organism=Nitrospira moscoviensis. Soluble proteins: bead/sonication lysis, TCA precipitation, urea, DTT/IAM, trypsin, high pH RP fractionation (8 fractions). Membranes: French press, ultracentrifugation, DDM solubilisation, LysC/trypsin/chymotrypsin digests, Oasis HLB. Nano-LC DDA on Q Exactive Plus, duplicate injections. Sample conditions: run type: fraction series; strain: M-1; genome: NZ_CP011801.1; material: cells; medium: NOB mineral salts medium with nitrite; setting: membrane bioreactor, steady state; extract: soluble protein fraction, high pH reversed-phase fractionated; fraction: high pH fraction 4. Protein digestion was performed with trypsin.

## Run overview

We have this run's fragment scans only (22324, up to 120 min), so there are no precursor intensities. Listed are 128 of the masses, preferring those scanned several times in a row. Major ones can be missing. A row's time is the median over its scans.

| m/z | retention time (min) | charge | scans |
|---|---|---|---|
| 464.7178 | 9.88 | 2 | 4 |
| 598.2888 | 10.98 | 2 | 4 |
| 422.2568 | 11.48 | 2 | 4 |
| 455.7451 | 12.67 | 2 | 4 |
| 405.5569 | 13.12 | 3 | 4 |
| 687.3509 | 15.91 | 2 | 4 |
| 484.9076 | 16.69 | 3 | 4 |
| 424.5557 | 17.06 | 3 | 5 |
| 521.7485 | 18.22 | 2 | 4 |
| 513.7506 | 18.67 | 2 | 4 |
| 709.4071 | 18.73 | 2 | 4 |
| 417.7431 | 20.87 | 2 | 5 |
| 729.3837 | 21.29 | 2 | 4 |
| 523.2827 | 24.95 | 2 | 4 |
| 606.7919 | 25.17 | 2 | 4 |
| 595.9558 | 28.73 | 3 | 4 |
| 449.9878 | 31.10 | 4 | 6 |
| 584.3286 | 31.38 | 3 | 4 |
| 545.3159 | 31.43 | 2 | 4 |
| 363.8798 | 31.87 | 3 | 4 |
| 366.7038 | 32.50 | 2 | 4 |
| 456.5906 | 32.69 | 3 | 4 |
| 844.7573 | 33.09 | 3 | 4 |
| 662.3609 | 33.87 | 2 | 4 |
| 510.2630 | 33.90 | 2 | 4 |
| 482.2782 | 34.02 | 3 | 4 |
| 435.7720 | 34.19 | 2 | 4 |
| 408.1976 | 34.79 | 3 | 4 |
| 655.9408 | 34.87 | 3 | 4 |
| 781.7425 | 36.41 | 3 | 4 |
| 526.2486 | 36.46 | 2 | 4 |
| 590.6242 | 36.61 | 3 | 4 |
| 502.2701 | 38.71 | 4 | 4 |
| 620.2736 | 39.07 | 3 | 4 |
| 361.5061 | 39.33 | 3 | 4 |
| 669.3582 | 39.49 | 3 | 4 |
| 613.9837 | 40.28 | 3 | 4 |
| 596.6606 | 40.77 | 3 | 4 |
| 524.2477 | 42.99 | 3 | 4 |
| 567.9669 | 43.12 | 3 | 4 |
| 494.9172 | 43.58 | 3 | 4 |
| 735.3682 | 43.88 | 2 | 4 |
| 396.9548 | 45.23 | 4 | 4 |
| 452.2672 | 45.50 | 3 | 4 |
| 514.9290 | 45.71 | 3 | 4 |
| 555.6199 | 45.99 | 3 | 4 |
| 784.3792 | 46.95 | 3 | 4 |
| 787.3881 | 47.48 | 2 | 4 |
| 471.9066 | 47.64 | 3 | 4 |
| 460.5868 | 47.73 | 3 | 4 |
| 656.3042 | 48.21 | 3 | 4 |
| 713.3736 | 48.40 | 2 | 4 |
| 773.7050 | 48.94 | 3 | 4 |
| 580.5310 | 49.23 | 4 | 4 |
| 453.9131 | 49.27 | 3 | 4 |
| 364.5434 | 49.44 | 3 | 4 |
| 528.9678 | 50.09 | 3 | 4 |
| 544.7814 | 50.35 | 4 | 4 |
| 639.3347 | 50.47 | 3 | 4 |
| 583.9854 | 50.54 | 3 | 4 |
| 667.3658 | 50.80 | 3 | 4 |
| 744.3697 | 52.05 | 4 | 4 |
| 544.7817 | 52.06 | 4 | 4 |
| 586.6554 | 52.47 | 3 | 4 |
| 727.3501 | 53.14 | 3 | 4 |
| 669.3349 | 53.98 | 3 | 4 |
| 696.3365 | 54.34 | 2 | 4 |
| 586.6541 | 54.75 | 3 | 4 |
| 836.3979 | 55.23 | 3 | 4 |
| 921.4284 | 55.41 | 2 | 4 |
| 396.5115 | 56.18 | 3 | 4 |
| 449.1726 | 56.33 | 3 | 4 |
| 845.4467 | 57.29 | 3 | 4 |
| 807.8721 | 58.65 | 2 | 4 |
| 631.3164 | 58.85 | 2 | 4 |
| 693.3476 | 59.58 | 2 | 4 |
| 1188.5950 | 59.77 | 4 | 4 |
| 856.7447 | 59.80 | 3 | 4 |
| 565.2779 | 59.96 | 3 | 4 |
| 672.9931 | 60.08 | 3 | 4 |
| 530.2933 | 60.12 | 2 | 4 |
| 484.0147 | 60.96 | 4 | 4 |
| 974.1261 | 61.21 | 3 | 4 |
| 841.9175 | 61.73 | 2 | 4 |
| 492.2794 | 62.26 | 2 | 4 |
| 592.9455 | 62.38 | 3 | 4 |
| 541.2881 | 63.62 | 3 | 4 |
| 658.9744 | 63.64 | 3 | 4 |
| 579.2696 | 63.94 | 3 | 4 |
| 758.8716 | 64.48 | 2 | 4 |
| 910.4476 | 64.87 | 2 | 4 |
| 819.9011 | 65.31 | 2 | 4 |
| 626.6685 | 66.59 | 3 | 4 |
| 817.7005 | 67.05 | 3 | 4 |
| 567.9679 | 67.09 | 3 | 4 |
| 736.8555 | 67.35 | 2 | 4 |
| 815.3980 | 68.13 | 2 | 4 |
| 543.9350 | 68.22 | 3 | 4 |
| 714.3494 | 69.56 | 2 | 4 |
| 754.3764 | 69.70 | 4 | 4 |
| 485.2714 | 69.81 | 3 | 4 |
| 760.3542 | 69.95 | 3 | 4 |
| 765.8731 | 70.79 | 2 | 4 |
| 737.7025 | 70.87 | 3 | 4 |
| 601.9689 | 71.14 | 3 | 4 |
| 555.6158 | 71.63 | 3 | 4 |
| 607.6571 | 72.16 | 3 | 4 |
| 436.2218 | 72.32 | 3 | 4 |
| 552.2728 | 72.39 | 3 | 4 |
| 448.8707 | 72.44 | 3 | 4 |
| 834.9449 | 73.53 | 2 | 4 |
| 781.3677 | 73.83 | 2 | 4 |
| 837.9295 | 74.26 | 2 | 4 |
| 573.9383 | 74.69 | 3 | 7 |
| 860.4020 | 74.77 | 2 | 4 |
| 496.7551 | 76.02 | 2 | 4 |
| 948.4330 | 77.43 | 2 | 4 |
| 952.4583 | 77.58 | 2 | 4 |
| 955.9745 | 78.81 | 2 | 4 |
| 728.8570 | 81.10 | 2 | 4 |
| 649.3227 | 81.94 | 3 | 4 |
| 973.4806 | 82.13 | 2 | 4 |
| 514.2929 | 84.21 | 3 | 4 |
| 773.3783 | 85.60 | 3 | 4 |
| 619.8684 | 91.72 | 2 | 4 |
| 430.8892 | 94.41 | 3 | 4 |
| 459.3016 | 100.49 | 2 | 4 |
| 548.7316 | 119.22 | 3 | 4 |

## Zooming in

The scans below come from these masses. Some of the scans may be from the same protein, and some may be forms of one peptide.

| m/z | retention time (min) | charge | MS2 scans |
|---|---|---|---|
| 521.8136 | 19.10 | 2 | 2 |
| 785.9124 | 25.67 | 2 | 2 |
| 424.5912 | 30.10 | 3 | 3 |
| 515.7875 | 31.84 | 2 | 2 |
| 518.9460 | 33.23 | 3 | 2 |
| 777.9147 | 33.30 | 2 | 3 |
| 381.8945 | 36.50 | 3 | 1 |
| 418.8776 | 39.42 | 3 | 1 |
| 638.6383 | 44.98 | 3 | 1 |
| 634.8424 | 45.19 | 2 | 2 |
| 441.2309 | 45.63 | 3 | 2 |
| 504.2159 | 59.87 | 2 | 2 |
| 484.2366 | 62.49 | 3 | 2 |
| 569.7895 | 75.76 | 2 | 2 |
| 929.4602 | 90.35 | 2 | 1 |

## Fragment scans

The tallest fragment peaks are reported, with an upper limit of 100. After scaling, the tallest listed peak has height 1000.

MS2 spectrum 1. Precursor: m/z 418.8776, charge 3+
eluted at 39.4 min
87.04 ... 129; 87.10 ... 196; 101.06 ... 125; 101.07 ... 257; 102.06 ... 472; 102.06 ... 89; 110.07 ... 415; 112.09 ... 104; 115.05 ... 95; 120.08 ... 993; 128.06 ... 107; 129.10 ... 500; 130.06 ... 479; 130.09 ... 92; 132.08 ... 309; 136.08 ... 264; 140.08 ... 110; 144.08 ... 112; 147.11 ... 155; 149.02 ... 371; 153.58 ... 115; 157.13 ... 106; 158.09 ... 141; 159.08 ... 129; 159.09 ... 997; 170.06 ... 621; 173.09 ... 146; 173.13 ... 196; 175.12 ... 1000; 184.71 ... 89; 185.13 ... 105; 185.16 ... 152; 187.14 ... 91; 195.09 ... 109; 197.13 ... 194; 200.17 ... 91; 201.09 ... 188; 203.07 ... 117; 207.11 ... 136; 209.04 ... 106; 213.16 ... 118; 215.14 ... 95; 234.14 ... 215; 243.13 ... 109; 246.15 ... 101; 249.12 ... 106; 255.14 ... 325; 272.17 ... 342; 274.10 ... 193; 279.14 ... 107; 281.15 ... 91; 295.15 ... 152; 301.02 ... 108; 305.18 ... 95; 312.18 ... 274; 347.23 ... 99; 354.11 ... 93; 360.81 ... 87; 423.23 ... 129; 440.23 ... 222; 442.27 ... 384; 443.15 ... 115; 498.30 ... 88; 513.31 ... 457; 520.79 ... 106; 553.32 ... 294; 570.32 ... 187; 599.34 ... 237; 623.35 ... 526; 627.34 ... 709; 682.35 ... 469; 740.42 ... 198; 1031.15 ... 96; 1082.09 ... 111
Peak identities: 101.07 = immonium Q, 102.06 = immonium E, 110.07 = immonium H, 112.09 = immonium R-NH3, 158.09 = y1-NH3, 159.09 = immonium W, 175.12 = y1, 274.10 = SDA internal, 295.15 = y2-NH3, 312.18 = y2, 440.23 = y3, 553.32 = y4, 682.35 = y5
Suggested sequence: WSDALEIQHR
Posterior probability: 0.99
Probably mixed in: IVREEIAGIPR [z=3] - 213.16 = b2, 272.17 = y2, 442.27 = y4, 498.30 = b4, 513.31 = y5, 627.34 = b5, 740.42 = b6

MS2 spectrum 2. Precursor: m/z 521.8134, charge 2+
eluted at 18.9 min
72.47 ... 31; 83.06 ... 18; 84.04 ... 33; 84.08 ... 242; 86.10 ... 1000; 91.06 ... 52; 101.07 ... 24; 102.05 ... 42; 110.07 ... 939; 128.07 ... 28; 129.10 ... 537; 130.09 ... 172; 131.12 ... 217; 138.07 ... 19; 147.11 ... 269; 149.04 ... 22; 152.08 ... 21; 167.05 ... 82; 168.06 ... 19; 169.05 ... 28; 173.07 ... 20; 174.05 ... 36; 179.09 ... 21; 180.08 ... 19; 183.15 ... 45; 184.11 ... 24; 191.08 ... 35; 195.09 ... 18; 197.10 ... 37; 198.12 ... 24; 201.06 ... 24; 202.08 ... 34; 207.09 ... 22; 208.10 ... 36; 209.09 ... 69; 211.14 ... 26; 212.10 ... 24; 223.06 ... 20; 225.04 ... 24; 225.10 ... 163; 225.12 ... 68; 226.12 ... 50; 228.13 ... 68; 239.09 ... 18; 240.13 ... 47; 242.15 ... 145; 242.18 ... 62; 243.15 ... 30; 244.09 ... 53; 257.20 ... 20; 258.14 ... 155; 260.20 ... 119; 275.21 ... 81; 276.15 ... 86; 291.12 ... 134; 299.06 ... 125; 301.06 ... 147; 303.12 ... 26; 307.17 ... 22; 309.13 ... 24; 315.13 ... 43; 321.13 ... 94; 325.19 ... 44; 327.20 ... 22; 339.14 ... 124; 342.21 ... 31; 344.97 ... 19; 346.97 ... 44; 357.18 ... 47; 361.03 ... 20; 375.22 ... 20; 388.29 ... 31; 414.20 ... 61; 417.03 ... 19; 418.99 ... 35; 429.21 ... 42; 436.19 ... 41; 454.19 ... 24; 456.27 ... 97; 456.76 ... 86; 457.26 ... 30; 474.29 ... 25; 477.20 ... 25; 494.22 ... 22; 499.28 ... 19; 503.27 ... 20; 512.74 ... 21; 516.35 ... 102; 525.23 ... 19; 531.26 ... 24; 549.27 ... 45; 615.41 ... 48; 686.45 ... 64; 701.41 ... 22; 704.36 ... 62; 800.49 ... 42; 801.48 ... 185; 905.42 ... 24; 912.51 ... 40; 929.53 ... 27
Peak identities: 84.04 = immonium Q-NH3, 84.08 = immonium K-NH3, 86.10 = immonium L/I, 101.07 = immonium Q, 129.10 = y1-H2O, 130.09 = y1-NH3, 147.11 = y1, 225.12 = b2-NH3, 228.13 = AVG internal, 242.15 = b2, 257.20 = y2-H2O, 275.21 = y2, 315.13 = QDA internal, 357.18 = b3, 388.29 = y3, 414.20 = QDAV internal, 456.27 = y9-H2O^2+, 456.76 = y9-NH3^2+, 516.35 = y5, 615.41 = y6, 686.45 = y7, 801.48 = y8, 912.51 = y9-NH3, 929.53 = y9
Suggested sequence: IQDAVGALKK
Posterior probability: 0.99

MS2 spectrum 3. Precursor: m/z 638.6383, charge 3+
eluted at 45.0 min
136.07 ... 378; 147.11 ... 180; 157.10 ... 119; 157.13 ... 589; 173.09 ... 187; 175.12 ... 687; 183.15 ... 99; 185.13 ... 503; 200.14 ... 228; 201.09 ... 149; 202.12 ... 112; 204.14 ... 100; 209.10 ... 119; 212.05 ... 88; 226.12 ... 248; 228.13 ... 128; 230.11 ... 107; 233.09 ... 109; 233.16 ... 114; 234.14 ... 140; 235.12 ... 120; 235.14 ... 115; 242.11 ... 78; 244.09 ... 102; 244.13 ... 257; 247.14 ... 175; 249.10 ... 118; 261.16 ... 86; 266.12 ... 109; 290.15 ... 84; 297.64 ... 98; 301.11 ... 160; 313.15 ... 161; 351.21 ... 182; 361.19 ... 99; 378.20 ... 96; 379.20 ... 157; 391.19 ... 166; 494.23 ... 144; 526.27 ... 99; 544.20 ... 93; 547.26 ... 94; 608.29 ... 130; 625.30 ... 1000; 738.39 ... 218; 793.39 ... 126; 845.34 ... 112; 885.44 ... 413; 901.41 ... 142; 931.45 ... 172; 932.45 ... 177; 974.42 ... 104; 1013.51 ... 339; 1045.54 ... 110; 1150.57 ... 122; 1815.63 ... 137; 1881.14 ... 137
Peak identities: 136.07 = immonium Y, 157.13 = a2, 173.09 = AE-CO internal, 175.12 = y1, 185.13 = b2, 201.09 = AE internal, 233.16 = FI-CO internal, 235.12 = PH internal, 261.16 = FI internal, 266.12 = HQ internal, 290.15 = y2, 313.15 = y5^2+, 361.19 = y6-NH3^2+, 391.19 = y3, 608.29 = y5-NH3, 625.30 = y5, 738.39 = y6, 885.44 = y7, 901.41 = b8, 1013.51 = y8, 1150.57 = y9
Suggested sequence: LAEEGTYHQFIPHTDR
Posterior probability: 0.99

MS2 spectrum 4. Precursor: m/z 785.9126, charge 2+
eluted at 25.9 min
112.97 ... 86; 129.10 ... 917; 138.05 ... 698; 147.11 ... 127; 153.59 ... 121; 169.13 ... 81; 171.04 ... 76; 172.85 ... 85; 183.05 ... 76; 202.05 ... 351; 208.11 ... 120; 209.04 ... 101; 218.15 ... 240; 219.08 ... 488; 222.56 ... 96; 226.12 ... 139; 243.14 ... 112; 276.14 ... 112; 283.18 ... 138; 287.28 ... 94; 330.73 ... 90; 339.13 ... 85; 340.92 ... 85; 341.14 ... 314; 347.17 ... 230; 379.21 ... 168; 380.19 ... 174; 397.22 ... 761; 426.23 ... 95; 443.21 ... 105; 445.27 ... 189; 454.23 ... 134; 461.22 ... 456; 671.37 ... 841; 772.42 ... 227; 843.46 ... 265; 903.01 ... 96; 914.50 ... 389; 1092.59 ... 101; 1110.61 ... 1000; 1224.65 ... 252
Peak identities: 129.10 = y1-H2O, 147.11 = y1, 218.15 = y2, 219.08 = b2, 243.14 = KN internal, 276.14 = M[+15.9949]K internal, 283.18 = b3-CH4SO, 341.14 = PEN internal, 347.17 = b3, 397.22 = b4-CH4SO, 443.21 = b4-H2O, 445.27 = y4, 454.23 = PENI internal, 461.22 = b4, 671.37 = y6, 772.42 = y7, 843.46 = y8, 914.50 = y9, 1092.59 = y11-H2O, 1110.61 = y11, 1224.65 = y12
Suggested sequence: AM[+15.9949]KNPVAATPENIAK
Posterior probability: 0.99

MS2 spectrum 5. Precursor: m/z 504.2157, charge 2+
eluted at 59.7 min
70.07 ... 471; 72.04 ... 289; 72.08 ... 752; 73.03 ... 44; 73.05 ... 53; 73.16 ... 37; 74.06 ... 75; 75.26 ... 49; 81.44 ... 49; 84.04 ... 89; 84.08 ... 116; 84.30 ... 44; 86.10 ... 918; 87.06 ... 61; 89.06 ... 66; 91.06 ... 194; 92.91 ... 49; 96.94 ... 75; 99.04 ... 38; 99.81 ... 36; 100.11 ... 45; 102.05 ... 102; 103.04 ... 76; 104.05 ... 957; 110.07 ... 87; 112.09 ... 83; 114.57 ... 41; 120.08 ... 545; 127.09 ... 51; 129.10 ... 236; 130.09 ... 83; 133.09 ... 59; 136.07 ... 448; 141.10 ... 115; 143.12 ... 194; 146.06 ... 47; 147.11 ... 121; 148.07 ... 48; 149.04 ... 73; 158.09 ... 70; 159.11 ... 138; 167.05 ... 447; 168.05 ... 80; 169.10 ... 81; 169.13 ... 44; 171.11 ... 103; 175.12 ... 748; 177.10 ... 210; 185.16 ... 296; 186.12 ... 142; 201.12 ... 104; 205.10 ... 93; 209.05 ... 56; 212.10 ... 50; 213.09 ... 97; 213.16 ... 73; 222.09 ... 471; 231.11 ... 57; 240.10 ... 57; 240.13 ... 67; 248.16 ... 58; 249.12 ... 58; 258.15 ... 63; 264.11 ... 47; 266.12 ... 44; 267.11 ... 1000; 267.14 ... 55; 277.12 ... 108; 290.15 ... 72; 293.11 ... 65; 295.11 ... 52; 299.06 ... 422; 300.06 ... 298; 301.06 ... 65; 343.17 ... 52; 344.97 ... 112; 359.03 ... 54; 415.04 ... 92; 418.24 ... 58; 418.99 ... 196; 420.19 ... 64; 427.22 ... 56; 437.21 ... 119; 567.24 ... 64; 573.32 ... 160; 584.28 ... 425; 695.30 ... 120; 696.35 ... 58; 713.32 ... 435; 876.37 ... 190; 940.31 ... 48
Peak identities: 84.04 = immonium E-H2O, 102.05 = immonium E, 104.05 = immonium M, 112.09 = immonium R-NH3, 120.08 = immonium F, 136.07 = immonium Y, 158.09 = y1-NH3, 175.12 = y1, 267.11 = a2, 290.15 = y2, 295.11 = b2, 420.19 = y3-NH3, 437.21 = y3, 584.28 = y4, 695.30 = y5-H2O, 713.32 = y5
Suggested sequence: MYEFFDR
Posterior probability: 0.99

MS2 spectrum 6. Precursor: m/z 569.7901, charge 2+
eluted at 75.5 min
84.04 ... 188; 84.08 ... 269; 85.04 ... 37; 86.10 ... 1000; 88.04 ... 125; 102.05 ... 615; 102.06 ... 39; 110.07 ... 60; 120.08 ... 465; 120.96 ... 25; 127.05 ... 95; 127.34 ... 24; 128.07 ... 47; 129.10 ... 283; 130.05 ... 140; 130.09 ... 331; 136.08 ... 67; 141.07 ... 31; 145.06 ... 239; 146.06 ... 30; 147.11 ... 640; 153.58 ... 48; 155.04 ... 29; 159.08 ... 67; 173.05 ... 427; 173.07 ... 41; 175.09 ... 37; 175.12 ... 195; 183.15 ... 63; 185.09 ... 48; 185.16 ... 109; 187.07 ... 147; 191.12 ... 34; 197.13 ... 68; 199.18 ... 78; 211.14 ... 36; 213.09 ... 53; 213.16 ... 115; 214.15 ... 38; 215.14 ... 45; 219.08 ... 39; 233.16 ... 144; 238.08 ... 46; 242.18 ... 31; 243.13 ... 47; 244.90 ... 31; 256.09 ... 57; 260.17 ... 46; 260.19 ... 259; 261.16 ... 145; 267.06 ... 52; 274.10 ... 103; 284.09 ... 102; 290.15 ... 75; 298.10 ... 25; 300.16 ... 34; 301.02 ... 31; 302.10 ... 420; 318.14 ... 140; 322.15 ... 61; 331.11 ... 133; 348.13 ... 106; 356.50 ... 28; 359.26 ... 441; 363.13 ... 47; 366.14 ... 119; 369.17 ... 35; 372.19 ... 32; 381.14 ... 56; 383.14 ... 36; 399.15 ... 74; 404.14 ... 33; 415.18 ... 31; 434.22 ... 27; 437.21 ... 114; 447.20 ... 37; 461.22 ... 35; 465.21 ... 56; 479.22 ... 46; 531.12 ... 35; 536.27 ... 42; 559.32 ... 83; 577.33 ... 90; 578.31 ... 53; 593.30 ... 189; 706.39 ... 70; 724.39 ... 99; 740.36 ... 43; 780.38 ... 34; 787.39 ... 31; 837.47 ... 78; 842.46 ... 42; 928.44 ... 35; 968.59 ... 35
Peak identities: 84.04 = immonium E-H2O, 84.08 = immonium K-NH3, 86.10 = immonium L/I, 88.04 = a1, 102.05 = immonium E, 120.08 = immonium F, 129.10 = y1-H2O, 130.09 = y1-NH3, 145.06 = a2, 147.11 = y1, 155.04 = b2-H2O, 159.08 = GE-CO internal, 173.05 = b2, 185.16 = VI-CO internal, 187.07 = GE internal, 213.16 = VI internal, 215.14 = EL-CO internal, 233.16 = LF-CO internal, 242.18 = y2-H2O, 243.13 = EL internal, 260.19 = y2, 261.16 = LF internal, 274.10 = a3, 284.09 = b3-H2O, 290.15 = W[+31.9898]V-CO internal, 302.10 = b3, 318.14 = W[+31.9898]V internal, 359.26 = y3, 366.14 = FW[+31.9898] internal, 415.18 = b4, 479.22 = LFW[+31.9898] internal, 559.32 = y4-H2O, 577.33 = y4, 724.39 = y5, 837.47 = y6
Suggested sequence: DGELFW[+31.9898]VIK
Posterior probability: 0.80
Other possibilities: DGEIFW[+31.9898]VIK (0.10)

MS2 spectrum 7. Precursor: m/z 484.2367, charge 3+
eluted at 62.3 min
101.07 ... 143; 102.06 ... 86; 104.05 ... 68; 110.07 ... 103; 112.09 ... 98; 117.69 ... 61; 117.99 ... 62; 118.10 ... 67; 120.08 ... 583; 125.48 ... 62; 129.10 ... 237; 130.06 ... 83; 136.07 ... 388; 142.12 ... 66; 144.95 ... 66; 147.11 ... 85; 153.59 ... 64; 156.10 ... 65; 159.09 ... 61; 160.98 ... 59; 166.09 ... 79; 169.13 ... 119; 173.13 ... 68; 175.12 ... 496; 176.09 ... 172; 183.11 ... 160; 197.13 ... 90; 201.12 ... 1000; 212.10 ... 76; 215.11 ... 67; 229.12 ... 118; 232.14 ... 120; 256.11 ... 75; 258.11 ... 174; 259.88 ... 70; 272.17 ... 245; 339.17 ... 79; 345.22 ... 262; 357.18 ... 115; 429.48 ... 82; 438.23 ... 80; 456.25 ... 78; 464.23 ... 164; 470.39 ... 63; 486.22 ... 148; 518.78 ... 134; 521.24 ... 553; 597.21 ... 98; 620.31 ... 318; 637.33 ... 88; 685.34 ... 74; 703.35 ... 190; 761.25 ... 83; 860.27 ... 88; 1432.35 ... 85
Peak identities: 101.07 = immonium Q, 102.06 = immonium E, 104.05 = immonium M, 112.09 = immonium R-NH3, 175.12 = y1, 201.12 = a2, 229.12 = b2, 339.17 = b3-H2O, 357.18 = b3, 464.23 = y4, 486.22 = b4, 521.24 = y5, 620.31 = y6, 703.35 = y7-CH4SO
Suggested sequence: DIQEVVM[+15.9949]VGGMTR
Posterior probability: 0.99

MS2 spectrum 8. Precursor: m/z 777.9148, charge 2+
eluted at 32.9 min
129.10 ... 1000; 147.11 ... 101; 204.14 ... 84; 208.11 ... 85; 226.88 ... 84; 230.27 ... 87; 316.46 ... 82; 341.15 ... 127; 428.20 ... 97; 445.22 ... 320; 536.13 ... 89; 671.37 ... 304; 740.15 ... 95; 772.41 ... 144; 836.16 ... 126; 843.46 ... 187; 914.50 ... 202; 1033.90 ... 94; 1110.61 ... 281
Compared with scan 4, the neutral mass is about 16.00 Da lighter. The peaks in common include scan 4's y1, y6, y7, y8, y9 and y11. Shifted by that mass: that scan's b4 to 445.22.
Peak identities: 129.10 = y1-H2O, 147.11 = y1, 341.15 = PEN internal, 428.20 = b4-NH3, 445.22 = b4, 671.37 = y6, 772.41 = y7, 843.46 = y8, 914.50 = y9, 1110.61 = y11
Suggested sequence: AMKNPVAATPENIAK
Posterior probability: 0.90

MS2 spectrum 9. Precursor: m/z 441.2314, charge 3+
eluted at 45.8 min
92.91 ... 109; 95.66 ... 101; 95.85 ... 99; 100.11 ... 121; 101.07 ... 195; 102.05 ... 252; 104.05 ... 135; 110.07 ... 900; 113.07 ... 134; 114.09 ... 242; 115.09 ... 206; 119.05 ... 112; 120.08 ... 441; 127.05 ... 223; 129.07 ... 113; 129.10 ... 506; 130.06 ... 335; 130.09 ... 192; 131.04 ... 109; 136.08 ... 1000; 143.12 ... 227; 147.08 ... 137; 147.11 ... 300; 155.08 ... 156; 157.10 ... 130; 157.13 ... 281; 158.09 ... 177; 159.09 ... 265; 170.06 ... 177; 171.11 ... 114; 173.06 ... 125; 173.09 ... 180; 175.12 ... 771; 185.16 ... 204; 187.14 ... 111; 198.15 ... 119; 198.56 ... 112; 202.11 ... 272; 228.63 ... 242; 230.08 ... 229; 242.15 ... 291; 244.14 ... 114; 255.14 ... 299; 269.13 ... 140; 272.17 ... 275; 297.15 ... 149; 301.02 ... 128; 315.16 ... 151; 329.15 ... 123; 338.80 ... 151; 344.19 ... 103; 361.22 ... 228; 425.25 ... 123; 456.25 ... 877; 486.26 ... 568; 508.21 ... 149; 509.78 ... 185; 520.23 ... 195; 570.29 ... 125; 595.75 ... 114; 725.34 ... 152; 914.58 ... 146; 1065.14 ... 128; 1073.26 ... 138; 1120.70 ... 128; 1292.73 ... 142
Peak identities: 158.09 = y1-NH3, 173.06 = b2, 175.12 = y1, 228.63 = y4^2+, 230.08 = b3, 242.15 = GAI internal, 255.14 = y2-NH3, 272.17 = y2, 297.15 = PAGA internal, 425.25 = y8-H2O^2+, 456.25 = y4, 508.21 = b7-H2O, 570.29 = y5
Suggested sequence: GDGPAGAILNPSPR
Posterior probability: 0.90

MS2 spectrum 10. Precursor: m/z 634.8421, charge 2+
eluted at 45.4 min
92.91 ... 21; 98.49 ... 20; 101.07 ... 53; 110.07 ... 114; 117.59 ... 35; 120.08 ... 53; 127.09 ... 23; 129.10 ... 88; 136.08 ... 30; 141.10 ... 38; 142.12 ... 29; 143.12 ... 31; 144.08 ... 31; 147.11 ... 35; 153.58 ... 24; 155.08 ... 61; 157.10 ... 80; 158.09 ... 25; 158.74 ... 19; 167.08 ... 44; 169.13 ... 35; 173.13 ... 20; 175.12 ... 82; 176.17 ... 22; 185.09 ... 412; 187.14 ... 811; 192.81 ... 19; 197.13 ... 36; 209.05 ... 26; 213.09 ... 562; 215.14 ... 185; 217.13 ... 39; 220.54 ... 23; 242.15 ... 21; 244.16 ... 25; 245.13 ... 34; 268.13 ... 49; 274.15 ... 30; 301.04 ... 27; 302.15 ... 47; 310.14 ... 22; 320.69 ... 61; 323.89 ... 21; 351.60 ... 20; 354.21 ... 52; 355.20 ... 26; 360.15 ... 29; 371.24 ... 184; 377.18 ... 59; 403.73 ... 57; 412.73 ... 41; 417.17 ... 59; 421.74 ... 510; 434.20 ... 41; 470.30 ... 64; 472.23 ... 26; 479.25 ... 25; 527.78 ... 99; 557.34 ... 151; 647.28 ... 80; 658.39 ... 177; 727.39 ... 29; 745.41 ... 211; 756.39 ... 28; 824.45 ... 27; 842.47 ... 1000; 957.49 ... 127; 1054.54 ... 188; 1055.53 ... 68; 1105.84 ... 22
Peak identities: 157.10 = PS-CO internal, 158.09 = y1-NH3, 167.08 = PS-H2O internal, 175.12 = y1, 185.09 = PS internal, 187.14 = a2, 197.13 = b2-H2O, 213.09 = PD internal, 215.14 = b2, 310.14 = PDP internal, 320.69 = y6-H2O^2+, 354.21 = y3-NH3, 371.24 = y3, 412.73 = y8-H2O^2+, 421.74 = y8^2+, 470.30 = y4, 479.25 = y9^2+, 527.78 = y10^2+, 557.34 = y5, 658.39 = y6, 727.39 = y7-H2O, 745.41 = y7, 824.45 = y8-H2O, 842.47 = y8, 957.49 = y9, 1054.54 = y10
Suggested sequence: TLPDPSTSVPVR
Posterior probability: 0.99

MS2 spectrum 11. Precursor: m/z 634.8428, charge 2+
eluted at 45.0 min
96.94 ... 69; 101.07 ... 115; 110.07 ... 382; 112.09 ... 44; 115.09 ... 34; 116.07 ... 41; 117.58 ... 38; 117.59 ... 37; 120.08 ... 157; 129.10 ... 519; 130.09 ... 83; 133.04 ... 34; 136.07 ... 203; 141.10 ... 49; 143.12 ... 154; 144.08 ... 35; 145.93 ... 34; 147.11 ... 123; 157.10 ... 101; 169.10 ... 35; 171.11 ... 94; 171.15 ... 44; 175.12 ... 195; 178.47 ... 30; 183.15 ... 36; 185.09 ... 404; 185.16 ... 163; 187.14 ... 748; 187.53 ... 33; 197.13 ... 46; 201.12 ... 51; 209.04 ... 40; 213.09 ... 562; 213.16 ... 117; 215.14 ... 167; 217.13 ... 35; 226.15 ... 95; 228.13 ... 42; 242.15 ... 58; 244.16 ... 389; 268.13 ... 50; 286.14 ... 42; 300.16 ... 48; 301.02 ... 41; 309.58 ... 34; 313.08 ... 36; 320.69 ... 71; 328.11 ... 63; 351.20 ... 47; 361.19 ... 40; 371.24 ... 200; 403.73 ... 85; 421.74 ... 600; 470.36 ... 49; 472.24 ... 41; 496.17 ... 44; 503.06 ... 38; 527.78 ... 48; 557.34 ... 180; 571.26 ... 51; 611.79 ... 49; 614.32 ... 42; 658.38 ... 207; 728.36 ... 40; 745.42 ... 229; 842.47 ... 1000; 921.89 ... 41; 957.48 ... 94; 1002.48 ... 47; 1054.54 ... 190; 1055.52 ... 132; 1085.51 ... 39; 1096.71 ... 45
The same precursor as scan 10 and at about the same time. The peaks in common include scan 10's y3, y5, y6, y7, y8, y8^2+, y10 and y10^2+.
Peak identities: 112.09 = immonium R-NH3, 157.10 = PS-CO internal, 175.12 = y1, 185.09 = PS internal, 187.14 = a2, 197.13 = b2-H2O, 213.09 = PD internal, 215.14 = b2, 268.13 = PST-H2O internal, 286.14 = PST internal, 320.69 = y6-H2O^2+, 371.24 = y3, 421.74 = y8^2+, 472.24 = PSTSV internal, 527.78 = y10^2+, 557.34 = y5, 658.38 = y6, 745.42 = y7, 842.47 = y8, 1054.54 = y10
Suggested sequence: TLPDPSTSVPVR
Posterior probability: 0.99

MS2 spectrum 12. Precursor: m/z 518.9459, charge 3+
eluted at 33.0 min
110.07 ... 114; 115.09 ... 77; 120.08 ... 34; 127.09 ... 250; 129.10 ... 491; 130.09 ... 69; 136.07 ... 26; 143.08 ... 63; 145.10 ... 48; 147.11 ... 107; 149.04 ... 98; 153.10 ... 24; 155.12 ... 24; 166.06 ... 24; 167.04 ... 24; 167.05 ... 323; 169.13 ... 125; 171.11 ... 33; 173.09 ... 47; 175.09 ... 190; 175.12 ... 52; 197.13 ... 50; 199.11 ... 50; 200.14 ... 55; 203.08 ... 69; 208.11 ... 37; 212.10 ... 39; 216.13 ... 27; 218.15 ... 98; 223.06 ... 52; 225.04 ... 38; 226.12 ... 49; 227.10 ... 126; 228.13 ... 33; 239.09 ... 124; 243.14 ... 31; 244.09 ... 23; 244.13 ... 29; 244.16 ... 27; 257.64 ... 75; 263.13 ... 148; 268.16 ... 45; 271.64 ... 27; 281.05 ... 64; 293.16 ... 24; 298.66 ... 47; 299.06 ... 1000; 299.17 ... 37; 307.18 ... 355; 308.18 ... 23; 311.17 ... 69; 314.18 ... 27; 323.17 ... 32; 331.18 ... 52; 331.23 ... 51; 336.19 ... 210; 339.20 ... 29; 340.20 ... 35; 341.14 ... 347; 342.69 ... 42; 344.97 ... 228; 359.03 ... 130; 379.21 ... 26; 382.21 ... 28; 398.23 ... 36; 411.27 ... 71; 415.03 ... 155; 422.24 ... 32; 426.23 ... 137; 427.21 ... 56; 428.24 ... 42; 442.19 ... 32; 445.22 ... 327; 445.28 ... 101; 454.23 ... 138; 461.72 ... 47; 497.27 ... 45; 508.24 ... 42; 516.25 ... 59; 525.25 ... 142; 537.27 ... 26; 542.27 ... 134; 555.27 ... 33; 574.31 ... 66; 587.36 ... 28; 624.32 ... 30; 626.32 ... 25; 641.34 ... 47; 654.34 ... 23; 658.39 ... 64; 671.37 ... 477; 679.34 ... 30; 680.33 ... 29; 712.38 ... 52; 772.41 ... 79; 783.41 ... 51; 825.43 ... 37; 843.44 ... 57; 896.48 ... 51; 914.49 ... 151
The same neutral mass as scan 8, at another charge and at about the same time. Recurring here: that scan's b4, y1, y6, y7, y8 and y9.
Peak identities: 129.10 = y1-H2O, 130.09 = y1-NH3, 147.11 = y1, 175.09 = a2, 200.14 = y2-H2O, 203.08 = b2, 218.15 = y2, 226.12 = AAT-H2O internal, 244.13 = AAT internal, 263.13 = b5-NH3^2+, 268.16 = PVA internal, 271.64 = b5^2+, 299.17 = NIA internal, 311.17 = NPV internal, 331.18 = b3, 331.23 = y3, 336.19 = y6^2+, 339.20 = PVAA internal, 340.20 = KNP internal, 341.14 = PEN internal, 382.21 = NPVA internal, 427.21 = b4-H2O, 428.24 = y4-NH3, 442.19 = TPEN internal, 445.22 = b4, 445.28 = y4, 454.23 = PENI internal, 525.25 = b5-NH3, 542.27 = b5, 574.31 = y5, 624.32 = b6-NH3, 641.34 = b6, 654.34 = y6-NH3, 671.37 = y6, 712.38 = b7, 772.41 = y7, 783.41 = b8, 825.43 = y8-H2O, 843.44 = y8, 896.48 = y9-H2O, 914.49 = y9
Suggested sequence: AMKNPVAATPENIAK
Posterior probability: 0.99

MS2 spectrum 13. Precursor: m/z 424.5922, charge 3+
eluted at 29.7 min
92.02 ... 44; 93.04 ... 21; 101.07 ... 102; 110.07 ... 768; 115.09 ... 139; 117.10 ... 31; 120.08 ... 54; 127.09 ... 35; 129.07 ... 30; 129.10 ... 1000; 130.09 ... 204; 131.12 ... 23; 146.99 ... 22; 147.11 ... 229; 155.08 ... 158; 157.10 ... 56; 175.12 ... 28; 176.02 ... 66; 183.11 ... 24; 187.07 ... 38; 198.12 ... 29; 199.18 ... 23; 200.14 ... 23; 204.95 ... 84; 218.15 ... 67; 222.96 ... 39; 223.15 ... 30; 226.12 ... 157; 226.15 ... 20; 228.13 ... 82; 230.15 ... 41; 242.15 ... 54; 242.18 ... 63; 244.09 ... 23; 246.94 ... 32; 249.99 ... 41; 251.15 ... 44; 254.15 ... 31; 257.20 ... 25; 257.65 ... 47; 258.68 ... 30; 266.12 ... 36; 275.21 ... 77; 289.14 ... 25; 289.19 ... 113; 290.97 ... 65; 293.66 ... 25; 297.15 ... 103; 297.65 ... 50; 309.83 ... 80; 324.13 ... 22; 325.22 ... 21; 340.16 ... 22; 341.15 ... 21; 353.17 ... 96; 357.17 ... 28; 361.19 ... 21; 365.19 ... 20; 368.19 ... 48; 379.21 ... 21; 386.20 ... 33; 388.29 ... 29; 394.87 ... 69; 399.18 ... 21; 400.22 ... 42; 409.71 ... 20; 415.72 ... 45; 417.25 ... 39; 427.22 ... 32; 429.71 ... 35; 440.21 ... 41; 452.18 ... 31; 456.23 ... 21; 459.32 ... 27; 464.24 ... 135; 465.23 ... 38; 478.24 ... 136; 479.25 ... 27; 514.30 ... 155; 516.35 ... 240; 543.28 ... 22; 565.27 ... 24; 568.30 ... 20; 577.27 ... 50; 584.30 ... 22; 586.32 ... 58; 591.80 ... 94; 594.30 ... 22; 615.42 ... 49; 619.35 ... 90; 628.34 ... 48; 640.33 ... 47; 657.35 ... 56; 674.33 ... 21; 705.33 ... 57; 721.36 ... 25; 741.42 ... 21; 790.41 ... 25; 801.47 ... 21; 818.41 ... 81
Relative to scan 2, this peptide measures about 229.14 Da heavier. Recurring here: that scan's y1, y2, y3, y5, y6 and y8. Shifted by that mass: that scan's b3 to 586.32 (b5 here).
Peak identities: 101.07 = immonium Q, 129.10 = y1-H2O, 130.09 = y1-NH3, 147.11 = y1, 230.15 = b2, 257.20 = y2-H2O, 258.68 = y5^2+, 275.21 = y2, 293.66 = b5^2+, 325.22 = b3-H2O, 388.29 = y3, 459.32 = y4, 516.35 = y5, 568.30 = b5-H2O, 586.32 = b5, 615.42 = y6, 640.33 = b6-NH3, 657.35 = b6, 801.47 = y8
Suggested sequence: TKIQDAVGALKK
Posterior probability: 0.99

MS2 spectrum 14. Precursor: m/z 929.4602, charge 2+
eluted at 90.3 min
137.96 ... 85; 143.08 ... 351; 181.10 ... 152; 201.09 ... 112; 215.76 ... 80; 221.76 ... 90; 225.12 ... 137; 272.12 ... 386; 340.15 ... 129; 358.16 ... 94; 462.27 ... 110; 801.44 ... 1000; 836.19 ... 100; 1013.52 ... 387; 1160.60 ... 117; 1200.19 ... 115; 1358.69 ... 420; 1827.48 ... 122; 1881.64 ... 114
Peak identities: 143.08 = b2, 201.09 = AE internal, 272.12 = b3, 340.15 = ELD-H2O internal, 358.16 = ELD internal, 462.27 = y4, 801.44 = y7, 1013.52 = y9, 1160.60 = y10, 1358.69 = y12
Suggested sequence: AAELDPTFPDPLESISR
Posterior probability: 0.90

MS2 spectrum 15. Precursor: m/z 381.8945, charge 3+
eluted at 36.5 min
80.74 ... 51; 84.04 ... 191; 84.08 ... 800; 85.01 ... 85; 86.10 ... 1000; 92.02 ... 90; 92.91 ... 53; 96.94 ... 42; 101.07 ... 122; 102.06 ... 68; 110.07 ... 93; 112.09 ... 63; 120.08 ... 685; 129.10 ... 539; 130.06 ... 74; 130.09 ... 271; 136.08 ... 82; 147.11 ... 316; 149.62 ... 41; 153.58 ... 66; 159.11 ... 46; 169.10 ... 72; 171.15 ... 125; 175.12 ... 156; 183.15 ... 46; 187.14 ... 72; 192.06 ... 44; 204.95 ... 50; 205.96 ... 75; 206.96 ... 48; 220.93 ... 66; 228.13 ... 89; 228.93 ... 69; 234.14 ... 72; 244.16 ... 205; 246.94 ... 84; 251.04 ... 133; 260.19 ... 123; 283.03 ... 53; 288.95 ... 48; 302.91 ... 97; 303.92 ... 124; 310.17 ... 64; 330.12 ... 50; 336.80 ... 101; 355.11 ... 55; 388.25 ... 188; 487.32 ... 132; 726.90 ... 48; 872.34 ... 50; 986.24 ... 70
Relative to scan 13, this peptide measures about 128.09 Da lighter. The peaks in common include scan 13's y1. Moved by the same mass: scan 13's y3 to 260.19 (y2 here), y5 to 388.25 (y4 here), y6 to 487.32 (y5 here).
Peak identities: 84.04 = immonium Q-NH3, 84.08 = immonium K-NH3, 86.10 = immonium L/I, 101.07 = immonium Q, 129.10 = y1-H2O, 130.09 = y1-NH3, 147.11 = y1, 228.13 = AVG internal, 244.16 = y5^2+, 260.19 = y2, 388.25 = y4, 487.32 = y5
Suggested sequence: TKIQDAVGALK
Posterior probability: 0.90

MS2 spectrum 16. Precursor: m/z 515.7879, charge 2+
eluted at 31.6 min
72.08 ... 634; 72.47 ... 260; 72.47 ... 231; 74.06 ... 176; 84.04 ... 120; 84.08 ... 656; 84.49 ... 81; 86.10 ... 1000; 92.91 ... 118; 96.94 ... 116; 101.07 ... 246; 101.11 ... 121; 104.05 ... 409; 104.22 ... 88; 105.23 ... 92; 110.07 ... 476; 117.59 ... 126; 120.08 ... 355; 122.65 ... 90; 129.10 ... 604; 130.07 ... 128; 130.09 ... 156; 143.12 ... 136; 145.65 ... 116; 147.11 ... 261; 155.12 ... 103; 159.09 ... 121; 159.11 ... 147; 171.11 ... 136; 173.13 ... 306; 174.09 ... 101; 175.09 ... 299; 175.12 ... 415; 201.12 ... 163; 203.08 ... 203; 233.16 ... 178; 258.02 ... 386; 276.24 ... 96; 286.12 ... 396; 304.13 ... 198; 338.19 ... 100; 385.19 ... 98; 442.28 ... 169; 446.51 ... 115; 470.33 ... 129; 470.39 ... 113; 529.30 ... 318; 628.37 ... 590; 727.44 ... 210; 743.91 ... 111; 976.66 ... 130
Peak identities: 72.08 = immonium V, 74.06 = immonium T, 104.05 = immonium M, 175.09 = a2, 175.12 = y1, 203.08 = b2, 286.12 = b3-H2O, 304.13 = b3, 442.28 = y4, 529.30 = y5, 628.37 = y6, 727.44 = y7
Suggested sequence: MATVVSPVAR
Posterior probability: 0.99

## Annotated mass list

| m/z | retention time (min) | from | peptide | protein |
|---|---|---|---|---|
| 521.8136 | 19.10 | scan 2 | IQDAVGALKK | dnaK |
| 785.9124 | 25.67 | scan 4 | AM[+15.9949]KNPVAATPENIAK | Putative Monoheme cytochrome c (A0A0K2GHH6) |
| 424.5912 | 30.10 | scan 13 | TKIQDAVGALKK | dnaK |
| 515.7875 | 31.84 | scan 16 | MATVVSPVAR | Phosphodiesterase/alkaline phosphatase D (A0A0K2G8U6) |
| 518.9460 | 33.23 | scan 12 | AMKNPVAATPENIAK | Putative Monoheme cytochrome c (A0A0K2GHH6) |
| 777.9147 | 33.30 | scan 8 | AMKNPVAATPENIAK | Putative Monoheme cytochrome c (A0A0K2GHH6) |
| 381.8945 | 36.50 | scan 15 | TKIQDAVGALK | dnaK |
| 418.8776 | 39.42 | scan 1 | WSDALEIQHR | Uncharacterized protein (A0A0K2G8Y3) |
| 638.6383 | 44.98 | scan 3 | LAEEGTYHQFIPHTDR | nuoD |
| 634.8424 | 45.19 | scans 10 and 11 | TLPDPSTSVPVR | Phosphodiesterase/alkaline phosphatase D (A0A0K2G8U6) |
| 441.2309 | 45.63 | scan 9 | GDGPAGAILNPSPR | Putative Monoheme cytochrome c (A0A0K2GHH6) |
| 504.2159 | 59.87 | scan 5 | MYEFFDR | rplE |
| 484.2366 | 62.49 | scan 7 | DIQEVVM[+15.9949]VGGMTR | dnaK |
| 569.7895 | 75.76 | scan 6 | DGELFW[+31.9898]VIK (I or L uncertain) | Putative Monoheme cytochrome c (A0A0K2GHH6) |
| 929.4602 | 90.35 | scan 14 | AAELDPTFPDPLESISR | Putative General secretion pathway protein D (A0A0K2GFN2) |

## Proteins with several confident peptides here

- Scans 2, 7, 13 and 15: 4 peptides of Chaperone protein DnaK (dnaK, A0A0K2GDF1). These scans cover residues 328-340 and 558-569 of its 639 residues.
- Scans 4, 6, 8, 9 and 12: 3 peptides of Putative Monoheme cytochrome c (NITMOv2_3685, A0A0K2GHH6). These scans cover residues 44-58, 79-92 and 105-113 of its 149 residues.
- Scans 10, 11 and 16: 2 peptides of Phosphodiesterase/alkaline phosphatase D (NITMOv2_0926, A0A0K2G8U6). These scans cover residues 86-95 and 150-161 of its 491 residues.